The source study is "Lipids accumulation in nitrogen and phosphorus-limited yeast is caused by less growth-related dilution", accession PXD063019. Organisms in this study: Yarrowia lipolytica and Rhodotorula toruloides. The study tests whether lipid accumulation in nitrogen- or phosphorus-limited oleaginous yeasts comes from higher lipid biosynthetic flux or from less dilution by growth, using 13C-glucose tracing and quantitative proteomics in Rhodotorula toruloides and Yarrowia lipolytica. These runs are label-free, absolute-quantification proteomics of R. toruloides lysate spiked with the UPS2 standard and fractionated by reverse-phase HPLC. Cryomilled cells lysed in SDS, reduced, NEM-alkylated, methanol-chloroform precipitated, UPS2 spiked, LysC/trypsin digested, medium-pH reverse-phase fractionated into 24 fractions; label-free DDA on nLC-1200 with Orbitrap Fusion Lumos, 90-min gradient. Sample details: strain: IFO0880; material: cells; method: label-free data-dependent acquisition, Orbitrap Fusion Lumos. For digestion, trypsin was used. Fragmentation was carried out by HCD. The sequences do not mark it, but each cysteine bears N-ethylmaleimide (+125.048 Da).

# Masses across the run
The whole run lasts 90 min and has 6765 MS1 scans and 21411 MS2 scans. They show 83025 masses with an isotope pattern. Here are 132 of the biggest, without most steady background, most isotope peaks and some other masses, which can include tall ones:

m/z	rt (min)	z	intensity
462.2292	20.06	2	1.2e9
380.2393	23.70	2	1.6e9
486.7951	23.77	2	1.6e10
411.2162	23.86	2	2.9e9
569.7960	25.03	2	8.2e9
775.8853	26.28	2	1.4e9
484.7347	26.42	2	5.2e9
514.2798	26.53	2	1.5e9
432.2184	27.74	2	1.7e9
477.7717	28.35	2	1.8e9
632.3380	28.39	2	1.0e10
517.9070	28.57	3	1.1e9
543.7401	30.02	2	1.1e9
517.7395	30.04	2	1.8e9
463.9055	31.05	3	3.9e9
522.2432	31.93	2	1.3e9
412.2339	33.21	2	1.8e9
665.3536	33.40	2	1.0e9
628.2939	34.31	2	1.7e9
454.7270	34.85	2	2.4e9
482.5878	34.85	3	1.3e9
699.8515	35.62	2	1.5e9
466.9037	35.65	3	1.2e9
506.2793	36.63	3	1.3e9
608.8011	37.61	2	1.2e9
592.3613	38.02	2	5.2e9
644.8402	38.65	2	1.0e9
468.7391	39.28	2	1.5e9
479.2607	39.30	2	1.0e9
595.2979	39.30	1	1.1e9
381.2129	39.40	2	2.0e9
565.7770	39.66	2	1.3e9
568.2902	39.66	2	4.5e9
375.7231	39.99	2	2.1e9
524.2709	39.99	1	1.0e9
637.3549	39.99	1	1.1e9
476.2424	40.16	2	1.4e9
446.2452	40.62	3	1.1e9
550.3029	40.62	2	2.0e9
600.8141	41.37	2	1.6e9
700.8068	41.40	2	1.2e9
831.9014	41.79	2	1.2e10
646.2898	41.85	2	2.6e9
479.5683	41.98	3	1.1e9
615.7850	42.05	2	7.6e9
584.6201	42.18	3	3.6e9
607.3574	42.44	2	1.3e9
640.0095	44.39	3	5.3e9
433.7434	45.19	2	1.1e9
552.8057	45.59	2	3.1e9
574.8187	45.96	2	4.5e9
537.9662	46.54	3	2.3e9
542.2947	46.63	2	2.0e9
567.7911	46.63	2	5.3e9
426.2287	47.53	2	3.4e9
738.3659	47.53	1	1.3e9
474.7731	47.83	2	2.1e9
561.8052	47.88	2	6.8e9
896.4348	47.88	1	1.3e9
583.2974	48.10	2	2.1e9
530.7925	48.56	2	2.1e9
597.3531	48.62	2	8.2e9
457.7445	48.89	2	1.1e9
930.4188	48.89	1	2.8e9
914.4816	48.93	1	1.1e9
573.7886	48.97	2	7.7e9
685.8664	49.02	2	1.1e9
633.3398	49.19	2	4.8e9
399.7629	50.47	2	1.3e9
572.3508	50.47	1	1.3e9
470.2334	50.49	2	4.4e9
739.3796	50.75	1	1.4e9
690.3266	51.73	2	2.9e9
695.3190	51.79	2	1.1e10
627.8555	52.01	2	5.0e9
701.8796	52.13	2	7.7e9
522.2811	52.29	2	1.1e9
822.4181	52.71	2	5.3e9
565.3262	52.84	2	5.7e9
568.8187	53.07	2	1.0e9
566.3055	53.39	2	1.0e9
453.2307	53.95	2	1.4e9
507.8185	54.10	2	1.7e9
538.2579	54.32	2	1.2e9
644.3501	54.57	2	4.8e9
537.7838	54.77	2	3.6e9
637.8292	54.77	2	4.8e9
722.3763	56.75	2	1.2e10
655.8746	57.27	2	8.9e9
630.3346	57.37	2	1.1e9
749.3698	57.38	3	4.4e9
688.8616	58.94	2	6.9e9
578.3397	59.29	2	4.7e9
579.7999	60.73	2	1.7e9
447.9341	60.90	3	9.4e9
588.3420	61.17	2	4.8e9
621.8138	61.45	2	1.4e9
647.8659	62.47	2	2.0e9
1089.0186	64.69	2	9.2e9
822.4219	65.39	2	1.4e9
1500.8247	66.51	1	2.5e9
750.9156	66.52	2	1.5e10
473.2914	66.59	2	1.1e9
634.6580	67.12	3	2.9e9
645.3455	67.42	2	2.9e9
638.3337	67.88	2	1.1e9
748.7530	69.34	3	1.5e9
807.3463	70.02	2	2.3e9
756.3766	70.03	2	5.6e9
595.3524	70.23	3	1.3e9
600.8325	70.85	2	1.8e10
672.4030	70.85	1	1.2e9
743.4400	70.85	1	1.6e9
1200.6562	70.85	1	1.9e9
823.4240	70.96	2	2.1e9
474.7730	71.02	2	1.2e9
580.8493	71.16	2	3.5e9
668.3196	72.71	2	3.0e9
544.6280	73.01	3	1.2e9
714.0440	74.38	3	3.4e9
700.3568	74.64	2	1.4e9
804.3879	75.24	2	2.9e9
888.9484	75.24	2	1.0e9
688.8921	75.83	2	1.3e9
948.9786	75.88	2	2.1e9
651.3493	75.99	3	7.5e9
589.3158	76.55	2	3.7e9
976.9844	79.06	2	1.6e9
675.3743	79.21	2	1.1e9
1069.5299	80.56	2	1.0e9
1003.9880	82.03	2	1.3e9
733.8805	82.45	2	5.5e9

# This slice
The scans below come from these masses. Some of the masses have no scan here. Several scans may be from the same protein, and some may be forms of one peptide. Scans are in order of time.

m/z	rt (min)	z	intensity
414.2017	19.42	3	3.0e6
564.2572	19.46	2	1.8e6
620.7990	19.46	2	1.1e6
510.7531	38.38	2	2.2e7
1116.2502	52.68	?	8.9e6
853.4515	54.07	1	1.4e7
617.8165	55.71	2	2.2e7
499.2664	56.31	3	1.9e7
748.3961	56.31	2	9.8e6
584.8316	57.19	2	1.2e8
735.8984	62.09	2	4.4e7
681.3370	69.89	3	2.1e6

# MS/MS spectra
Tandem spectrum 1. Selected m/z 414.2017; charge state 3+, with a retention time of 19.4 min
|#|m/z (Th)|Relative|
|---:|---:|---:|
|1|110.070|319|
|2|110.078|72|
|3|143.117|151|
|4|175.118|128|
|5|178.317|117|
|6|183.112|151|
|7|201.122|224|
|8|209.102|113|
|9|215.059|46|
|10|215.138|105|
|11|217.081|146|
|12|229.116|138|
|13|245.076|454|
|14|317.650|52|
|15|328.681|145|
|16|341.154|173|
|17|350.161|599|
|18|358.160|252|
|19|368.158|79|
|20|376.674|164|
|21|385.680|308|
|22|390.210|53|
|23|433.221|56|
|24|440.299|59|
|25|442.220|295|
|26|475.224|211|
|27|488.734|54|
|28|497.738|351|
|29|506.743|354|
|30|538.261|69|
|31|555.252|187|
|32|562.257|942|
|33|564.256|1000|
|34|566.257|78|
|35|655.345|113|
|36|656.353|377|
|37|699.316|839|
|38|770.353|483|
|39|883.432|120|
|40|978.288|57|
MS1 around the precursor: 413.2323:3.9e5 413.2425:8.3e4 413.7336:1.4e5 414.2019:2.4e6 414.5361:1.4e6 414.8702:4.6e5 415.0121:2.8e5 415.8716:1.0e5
Candidates:
#1 LDELAHSGNER 99%
Source protein: Midasin (FGENESH: predicted gene_6.433, A0A0K3CGH4)
Fragment matches: {"y1": 175.118, "y4": 475.224, "y5": 562.257, "y6": 699.316, "y6^2": 350.161, "y7": 770.353, "y7^2": 385.680, "y8": 883.432, "y8^2": 442.220, "y9^2": 506.743, "y10^2": 564.256, "b2": 229.116, "b3": 358.160, "y6-H2O^2": 341.154, "y7-H2O^2": 376.674, "y8-H2O^2": 433.221, "y9-H2O^2": 497.738, "y10-H2O^2": 555.252, "a2": 201.122, "internal AH": 209.102, "internal DE-CO": 217.081, "internal DE": 245.076, "immonium H": 110.070}

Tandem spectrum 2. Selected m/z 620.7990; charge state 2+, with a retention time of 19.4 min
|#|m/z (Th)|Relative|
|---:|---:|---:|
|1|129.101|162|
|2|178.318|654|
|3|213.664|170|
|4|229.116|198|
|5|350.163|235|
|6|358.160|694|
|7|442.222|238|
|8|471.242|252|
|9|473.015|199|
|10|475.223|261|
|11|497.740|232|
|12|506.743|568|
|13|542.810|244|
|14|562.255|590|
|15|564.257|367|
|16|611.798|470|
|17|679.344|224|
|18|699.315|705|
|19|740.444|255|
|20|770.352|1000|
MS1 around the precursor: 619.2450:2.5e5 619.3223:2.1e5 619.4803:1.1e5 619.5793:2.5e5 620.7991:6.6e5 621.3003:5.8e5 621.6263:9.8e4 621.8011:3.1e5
The same neutral mass as scan 1, at another charge and at about the same time. Recurring here: that scan's y4, y5, y6, y6^2, y7, y8^2, y9^2 and y10^2.
Candidates:
#1 LDELAHSGNER 99%
Source protein: Midasin (FGENESH: predicted gene_6.433, A0A0K3CGH4)
Fragment matches: {"y4": 475.223, "y5": 562.255, "y6": 699.315, "y6^2": 350.163, "y7": 770.352, "y8^2": 442.222, "y9^2": 506.743, "y10^2": 564.257, "b2": 229.116, "b3": 358.160, "b4": 471.242, "b6": 679.344, "y9-H2O^2": 497.740, "p-H2O^2": 611.798}

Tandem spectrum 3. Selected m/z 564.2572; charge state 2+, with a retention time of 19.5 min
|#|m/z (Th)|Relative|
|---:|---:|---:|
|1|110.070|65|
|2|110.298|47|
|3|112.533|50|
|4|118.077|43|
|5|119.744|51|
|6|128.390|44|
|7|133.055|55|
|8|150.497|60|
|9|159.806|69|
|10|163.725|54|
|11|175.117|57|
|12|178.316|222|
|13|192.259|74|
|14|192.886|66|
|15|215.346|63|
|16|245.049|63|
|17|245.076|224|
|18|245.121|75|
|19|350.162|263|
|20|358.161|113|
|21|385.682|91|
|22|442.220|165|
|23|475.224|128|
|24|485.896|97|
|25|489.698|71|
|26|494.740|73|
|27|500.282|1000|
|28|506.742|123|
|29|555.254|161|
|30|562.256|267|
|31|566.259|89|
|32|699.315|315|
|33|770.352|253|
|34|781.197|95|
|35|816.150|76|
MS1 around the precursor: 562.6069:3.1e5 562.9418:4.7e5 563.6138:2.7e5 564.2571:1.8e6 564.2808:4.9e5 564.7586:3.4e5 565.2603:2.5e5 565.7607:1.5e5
Against scan 1, this peptide measures about 113.08 Da lighter. Shared peaks include that scan's y4, y5, y6, y6^2, y7, y7^2, y8^2 and y9^2. Moved by the same mass: that scan's b3 to 245.076 (b2 here).
Candidates:
#1 DELAHSGNER 99%
Source protein: Midasin (FGENESH: predicted gene_6.433, A0A0K3CGH4)
Fragment matches: {"y1": 175.117, "y4": 475.224, "y5": 562.256, "y6": 699.315, "y6^2": 350.162, "y7": 770.352, "y7^2": 385.682, "y8^2": 442.220, "y9^2": 506.742, "b2": 245.076, "b3": 358.161, "b5": 566.259, "p-H2O^2": 555.254, "immonium H": 110.070}

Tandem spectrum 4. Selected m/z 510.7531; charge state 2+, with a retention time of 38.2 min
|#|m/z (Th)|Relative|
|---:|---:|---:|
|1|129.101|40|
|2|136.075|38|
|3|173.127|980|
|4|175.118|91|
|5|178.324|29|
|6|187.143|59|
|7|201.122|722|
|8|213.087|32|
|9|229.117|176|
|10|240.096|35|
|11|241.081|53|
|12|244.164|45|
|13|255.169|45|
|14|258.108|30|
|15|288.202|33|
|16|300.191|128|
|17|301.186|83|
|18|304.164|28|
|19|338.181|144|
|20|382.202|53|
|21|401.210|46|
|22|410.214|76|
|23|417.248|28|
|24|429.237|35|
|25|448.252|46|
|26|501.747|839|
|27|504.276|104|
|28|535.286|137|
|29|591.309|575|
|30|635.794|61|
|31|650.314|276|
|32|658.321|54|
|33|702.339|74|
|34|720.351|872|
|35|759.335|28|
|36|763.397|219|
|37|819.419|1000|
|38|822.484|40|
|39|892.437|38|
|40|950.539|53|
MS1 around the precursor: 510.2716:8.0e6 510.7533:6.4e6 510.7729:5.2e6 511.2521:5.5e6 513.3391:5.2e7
Candidates:
#1 QELDSFGPK 99%
Source protein: Midasin (FGENESH: predicted gene_6.433, A0A0K3CGH4)
Fragment matches: {"y2": 244.164, "y3": 301.186, "y4": 448.252, "y5": 535.286, "y6": 650.314, "y7": 763.397, "y7^2": 382.202, "y8": 892.437, "b2": 258.108, "y1-H2O": 129.101, "b2-H2O": 240.096, "b2-NH3": 241.081, "b7-H2O": 759.335, "p-H2O^2": 501.747}

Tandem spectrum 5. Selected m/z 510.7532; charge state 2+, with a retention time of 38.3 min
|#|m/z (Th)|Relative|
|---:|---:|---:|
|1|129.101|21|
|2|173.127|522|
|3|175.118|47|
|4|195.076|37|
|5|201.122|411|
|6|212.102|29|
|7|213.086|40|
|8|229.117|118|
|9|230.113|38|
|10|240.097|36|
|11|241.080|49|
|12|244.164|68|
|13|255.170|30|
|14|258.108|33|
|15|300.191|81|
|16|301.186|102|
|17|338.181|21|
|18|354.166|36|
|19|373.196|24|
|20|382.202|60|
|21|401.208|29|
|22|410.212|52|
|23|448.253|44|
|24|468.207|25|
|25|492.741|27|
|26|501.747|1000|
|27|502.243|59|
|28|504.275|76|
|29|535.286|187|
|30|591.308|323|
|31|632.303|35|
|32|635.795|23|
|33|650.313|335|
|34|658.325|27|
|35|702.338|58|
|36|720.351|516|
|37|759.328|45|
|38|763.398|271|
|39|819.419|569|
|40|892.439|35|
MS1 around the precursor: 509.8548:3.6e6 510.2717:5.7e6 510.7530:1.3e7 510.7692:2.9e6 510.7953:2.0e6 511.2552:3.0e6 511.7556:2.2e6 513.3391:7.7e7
The same precursor as scan 4 and at about the same time. Recurring here: scan 4's y2, y3, y4, y5, y6, y7, y7^2 and y8.
Candidates:
#1 QELDSFGPK 99%
Source protein: Midasin (FGENESH: predicted gene_6.433, A0A0K3CGH4)
Fragment matches: {"y2": 244.164, "y3": 301.186, "y4": 448.253, "y5": 535.286, "y6": 650.313, "y7": 763.398, "y7^2": 382.202, "y8": 892.439, "b2": 258.108, "y1-H2O": 129.101, "y6-H2O": 632.303, "y7-H2O^2": 373.196, "b2-H2O": 240.097, "b2-NH3": 241.080, "b3-NH3": 354.166, "b4-H2O": 468.207, "b7-H2O": 759.328, "a2": 230.113, "p-H2O^2": 501.747, "p-NH3^2": 502.243, "internal LD-CO": 201.122, "internal LD": 229.117}

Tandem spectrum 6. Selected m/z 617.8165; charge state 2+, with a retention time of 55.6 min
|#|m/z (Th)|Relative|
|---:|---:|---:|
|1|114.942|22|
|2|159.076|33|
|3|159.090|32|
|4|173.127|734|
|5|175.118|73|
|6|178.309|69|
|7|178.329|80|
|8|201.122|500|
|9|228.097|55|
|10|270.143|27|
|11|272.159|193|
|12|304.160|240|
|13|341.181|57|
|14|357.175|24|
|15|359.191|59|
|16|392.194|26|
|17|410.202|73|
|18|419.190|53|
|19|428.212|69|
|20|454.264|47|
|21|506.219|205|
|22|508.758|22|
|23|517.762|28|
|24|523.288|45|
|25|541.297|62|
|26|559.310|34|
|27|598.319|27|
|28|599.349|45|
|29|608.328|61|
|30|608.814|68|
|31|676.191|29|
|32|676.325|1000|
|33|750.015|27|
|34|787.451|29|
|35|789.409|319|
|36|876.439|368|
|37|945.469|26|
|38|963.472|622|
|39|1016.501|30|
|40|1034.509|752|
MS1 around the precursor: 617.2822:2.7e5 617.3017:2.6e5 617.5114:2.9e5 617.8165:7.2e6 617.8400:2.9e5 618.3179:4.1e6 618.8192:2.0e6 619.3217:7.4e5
Candidates:
#1 SLASSLGLSDER 99%
Source protein: Midasin (FGENESH: predicted gene_6.433, A0A0K3CGH4)
Fragment matches: {"y1": 175.118, "y2": 304.160, "y3": 419.190, "y4": 506.219, "y6": 676.325, "y7": 789.409, "y8": 876.439, "y9": 963.472, "y10": 1034.509, "y10^2": 517.762, "b2": 201.122, "b3": 272.159, "b4": 359.191, "b6": 559.310, "y9-H2O": 945.469, "y10-H2O": 1016.501, "y10-H2O^2": 508.758, "b4-H2O": 341.181, "b5-H2O": 428.212, "b6-H2O": 541.297, "b7-H2O": 598.319, "a2": 173.127, "p-H2O^2": 608.814, "internal AS": 159.076}

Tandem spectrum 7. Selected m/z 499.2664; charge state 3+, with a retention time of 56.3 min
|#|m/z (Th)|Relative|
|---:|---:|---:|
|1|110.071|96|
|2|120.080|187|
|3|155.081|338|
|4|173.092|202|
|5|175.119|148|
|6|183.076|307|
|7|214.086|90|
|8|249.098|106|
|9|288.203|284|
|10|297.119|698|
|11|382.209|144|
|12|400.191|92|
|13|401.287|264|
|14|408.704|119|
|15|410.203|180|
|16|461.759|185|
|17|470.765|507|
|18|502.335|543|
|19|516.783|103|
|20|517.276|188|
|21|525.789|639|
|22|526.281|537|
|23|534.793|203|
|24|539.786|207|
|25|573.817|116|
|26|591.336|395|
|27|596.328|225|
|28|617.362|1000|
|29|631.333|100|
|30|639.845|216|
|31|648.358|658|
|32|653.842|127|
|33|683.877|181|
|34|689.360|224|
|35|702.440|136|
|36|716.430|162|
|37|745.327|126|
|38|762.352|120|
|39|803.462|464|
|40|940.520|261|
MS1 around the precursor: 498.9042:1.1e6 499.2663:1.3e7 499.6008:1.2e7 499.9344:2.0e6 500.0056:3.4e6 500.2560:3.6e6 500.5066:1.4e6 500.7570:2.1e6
Candidates:
#1 EANLQHSVDTLLR 99%
Source protein: Midasin (FGENESH: predicted gene_6.433, A0A0K3CGH4)
Fragment matches: {"y1": 175.119, "y2": 288.203, "y3": 401.287, "y4": 502.335, "y5": 617.362, "y6": 716.430, "y7": 803.462, "y8": 940.520, "y8^2": 470.765, "y9^2": 534.793, "y10^2": 591.336, "y11^2": 648.358, "y12^2": 683.877, "y8-H2O^2": 461.759, "y9-H2O^2": 525.789, "y9-NH3^2": 526.281, "y11-NH3^2": 639.845, "b2-H2O": 183.076, "b3-H2O": 297.119, "b4-H2O": 410.203, "b7-H2O": 762.352, "a2": 173.092, "immonium H": 110.071}

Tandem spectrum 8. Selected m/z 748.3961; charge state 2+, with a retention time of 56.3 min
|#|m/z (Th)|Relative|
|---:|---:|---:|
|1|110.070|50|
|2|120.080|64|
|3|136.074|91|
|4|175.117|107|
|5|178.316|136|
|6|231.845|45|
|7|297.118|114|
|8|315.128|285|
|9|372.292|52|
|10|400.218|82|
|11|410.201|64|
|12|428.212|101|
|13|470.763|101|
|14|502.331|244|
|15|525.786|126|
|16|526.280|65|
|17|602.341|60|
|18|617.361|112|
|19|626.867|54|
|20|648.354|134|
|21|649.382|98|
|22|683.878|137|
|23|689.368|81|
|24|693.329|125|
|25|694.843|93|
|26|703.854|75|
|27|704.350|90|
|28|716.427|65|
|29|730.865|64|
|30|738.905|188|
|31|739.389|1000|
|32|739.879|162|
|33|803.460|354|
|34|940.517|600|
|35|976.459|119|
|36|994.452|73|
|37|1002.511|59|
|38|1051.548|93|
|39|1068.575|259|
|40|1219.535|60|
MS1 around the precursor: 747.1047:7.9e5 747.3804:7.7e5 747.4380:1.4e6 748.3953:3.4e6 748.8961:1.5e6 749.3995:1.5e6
The same neutral mass as scan 7, in a different charge state and at about the same time. Shared peaks include scan 7's y4, y5, y6, y7, y8, y8^2, y11^2 and y12^2.
Candidates:
#1 EANLQHSVDTLLR 99%
Source protein: Midasin (FGENESH: predicted gene_6.433, A0A0K3CGH4)
Fragment matches: {"y1": 175.117, "y4": 502.331, "y5": 617.361, "y6": 716.427, "y7": 803.460, "y8": 940.517, "y8^2": 470.763, "y9": 1068.575, "y11^2": 648.354, "y12^2": 683.878, "b3": 315.128, "b4": 428.212, "b6": 693.329, "b9": 994.452, "y9-NH3": 1051.548, "y9-H2O^2": 525.786, "y9-NH3^2": 526.280, "b3-H2O": 297.118, "b4-H2O": 410.201, "a4": 400.218, "p-H2O^2": 739.389, "p-NH3^2": 739.879, "immonium H": 110.070}

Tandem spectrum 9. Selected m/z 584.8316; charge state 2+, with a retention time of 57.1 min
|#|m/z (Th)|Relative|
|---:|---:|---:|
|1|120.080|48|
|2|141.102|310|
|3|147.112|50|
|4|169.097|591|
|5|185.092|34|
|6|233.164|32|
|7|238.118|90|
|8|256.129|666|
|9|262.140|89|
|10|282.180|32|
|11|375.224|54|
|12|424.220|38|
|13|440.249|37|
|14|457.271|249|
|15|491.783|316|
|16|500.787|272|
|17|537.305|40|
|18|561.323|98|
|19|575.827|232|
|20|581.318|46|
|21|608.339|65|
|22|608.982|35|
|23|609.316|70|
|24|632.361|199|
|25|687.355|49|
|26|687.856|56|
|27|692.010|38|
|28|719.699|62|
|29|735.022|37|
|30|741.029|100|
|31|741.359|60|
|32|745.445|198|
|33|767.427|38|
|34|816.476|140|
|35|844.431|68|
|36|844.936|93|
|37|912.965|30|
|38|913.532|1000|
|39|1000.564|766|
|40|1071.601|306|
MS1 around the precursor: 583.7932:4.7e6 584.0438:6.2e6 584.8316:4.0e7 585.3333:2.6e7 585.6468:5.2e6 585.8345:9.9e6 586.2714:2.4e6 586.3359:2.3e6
Candidates:
#1 PASPALASVLDK 99%
Source protein: Midasin (FGENESH: predicted gene_6.433, A0A0K3CGH4)
Fragment matches: {"y1": 147.112, "y2": 262.140, "y3": 375.224, "y5": 561.323, "y6": 632.361, "y7": 745.445, "y8": 816.476, "y9": 913.532, "y9^2": 457.271, "y10": 1000.564, "y10^2": 500.787, "y11": 1071.601, "b2": 169.097, "b3": 256.129, "b5": 424.220, "b6": 537.305, "b7": 608.339, "y10-H2O^2": 491.783, "b3-H2O": 238.118, "a2": 141.102, "p-H2O^2": 575.827, "internal SP": 185.092, "internal PAL": 282.180, "internal PALAS": 440.249}

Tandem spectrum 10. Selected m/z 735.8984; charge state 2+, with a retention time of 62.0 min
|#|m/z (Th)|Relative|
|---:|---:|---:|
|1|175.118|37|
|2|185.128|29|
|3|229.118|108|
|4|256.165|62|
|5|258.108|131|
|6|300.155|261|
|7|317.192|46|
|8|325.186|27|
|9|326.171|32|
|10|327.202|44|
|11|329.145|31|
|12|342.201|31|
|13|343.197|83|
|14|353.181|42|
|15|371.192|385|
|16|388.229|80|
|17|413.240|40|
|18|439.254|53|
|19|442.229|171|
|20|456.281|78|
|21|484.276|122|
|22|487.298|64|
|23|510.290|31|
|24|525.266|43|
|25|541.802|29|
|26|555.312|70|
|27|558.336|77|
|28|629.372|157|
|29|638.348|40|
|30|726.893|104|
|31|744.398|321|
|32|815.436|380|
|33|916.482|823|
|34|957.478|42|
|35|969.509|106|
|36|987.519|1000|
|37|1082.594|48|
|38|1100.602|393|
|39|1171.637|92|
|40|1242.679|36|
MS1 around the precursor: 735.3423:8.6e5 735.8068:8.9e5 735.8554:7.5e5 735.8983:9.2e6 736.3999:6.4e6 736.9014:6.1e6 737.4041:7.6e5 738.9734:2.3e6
Candidates:
#1 LDAALATADAAVAAAR 99%
Source protein: Midasin (FGENESH: predicted gene_6.433, A0A0K3CGH4)
Fragment matches: {"y1": 175.118, "y3": 317.192, "y4": 388.229, "y5": 487.298, "y6": 558.336, "y7": 629.372, "y8": 744.398, "y9": 815.436, "y10": 916.482, "y11": 987.519, "y12": 1100.602, "y13": 1171.637, "y14": 1242.679, "b2": 229.118, "b3": 300.155, "b4": 371.192, "b5": 484.276, "b6": 555.312, "y11-H2O": 969.509, "y12-H2O": 1082.594, "y12-H2O^2": 541.802, "b4-H2O": 353.181, "b7-H2O": 638.348, "a4": 343.197, "a5": 456.281, "p-H2O^2": 726.893, "internal AL": 185.128, "internal AAL": 256.165, "internal DAA": 258.108, "internal AALA": 327.202, "internal ADAA": 329.145}

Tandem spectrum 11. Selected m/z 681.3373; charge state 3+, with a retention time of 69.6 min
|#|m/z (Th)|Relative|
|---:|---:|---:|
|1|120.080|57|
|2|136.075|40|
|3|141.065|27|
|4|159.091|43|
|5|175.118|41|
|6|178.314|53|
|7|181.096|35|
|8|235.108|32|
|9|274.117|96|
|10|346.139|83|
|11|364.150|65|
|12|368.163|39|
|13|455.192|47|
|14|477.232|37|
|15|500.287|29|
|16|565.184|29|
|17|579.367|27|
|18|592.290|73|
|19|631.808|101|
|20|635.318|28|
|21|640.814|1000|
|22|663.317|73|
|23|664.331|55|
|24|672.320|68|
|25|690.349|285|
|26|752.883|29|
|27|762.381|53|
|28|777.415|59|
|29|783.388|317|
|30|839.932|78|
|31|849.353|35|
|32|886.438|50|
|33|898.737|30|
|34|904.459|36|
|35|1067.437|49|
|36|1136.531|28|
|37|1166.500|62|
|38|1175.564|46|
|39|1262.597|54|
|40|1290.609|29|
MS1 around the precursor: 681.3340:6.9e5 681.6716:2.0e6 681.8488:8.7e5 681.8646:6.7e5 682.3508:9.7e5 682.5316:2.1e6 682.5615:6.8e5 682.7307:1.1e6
Candidates:
#1 FSELWVPPPDEDRDALR 90%
Source protein: Midasin (FGENESH: predicted gene_6.433, A0A0K3CGH4)
Fragment matches: {"y1": 175.118, "y10^2": 592.290, "y11^2": 640.814, "y12^2": 690.349, "y13^2": 783.388, "y14^2": 839.932, "y15^2": 904.459, "b2": 235.108, "b3": 364.150, "b4": 477.232, "b5": 663.317, "b6": 762.381, "y11-H2O^2": 631.808, "b3-H2O": 346.139, "a5": 635.318, "immonium F": 120.080, "immonium W": 159.091}

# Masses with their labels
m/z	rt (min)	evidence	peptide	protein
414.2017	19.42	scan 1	LDELAHSGNER	Midasin (A0A0K3CGH4)
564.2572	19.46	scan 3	DELAHSGNER	Midasin (A0A0K3CGH4)
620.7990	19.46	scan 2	LDELAHSGNER	Midasin (A0A0K3CGH4)
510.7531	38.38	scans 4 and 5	QELDSFGPK	Midasin (A0A0K3CGH4)
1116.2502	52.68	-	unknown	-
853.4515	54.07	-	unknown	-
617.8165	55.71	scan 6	SLASSLGLSDER	Midasin (A0A0K3CGH4)
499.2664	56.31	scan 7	EANLQHSVDTLLR	Midasin (A0A0K3CGH4)
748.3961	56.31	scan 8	EANLQHSVDTLLR	Midasin (A0A0K3CGH4)
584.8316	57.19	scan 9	PASPALASVLDK	Midasin (A0A0K3CGH4)
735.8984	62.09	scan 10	LDAALATADAAVAAAR	Midasin (A0A0K3CGH4)
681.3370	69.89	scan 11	FSELWVPPPDEDRDALR	Midasin (A0A0K3CGH4)

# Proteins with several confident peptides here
- Scans 1, 2, 3, 4, 5, 6, 7, 8, 9, 10 and 11: 8 peptides of Midasin (FGENESH: predicted gene_6.433, A0A0K3CGH4). These scans cover residues 813-824, 1164-1180, 1870-1878, 2474-2489, 2896-2907, 3241-3251 and 3325-3337 of its 5355 residues.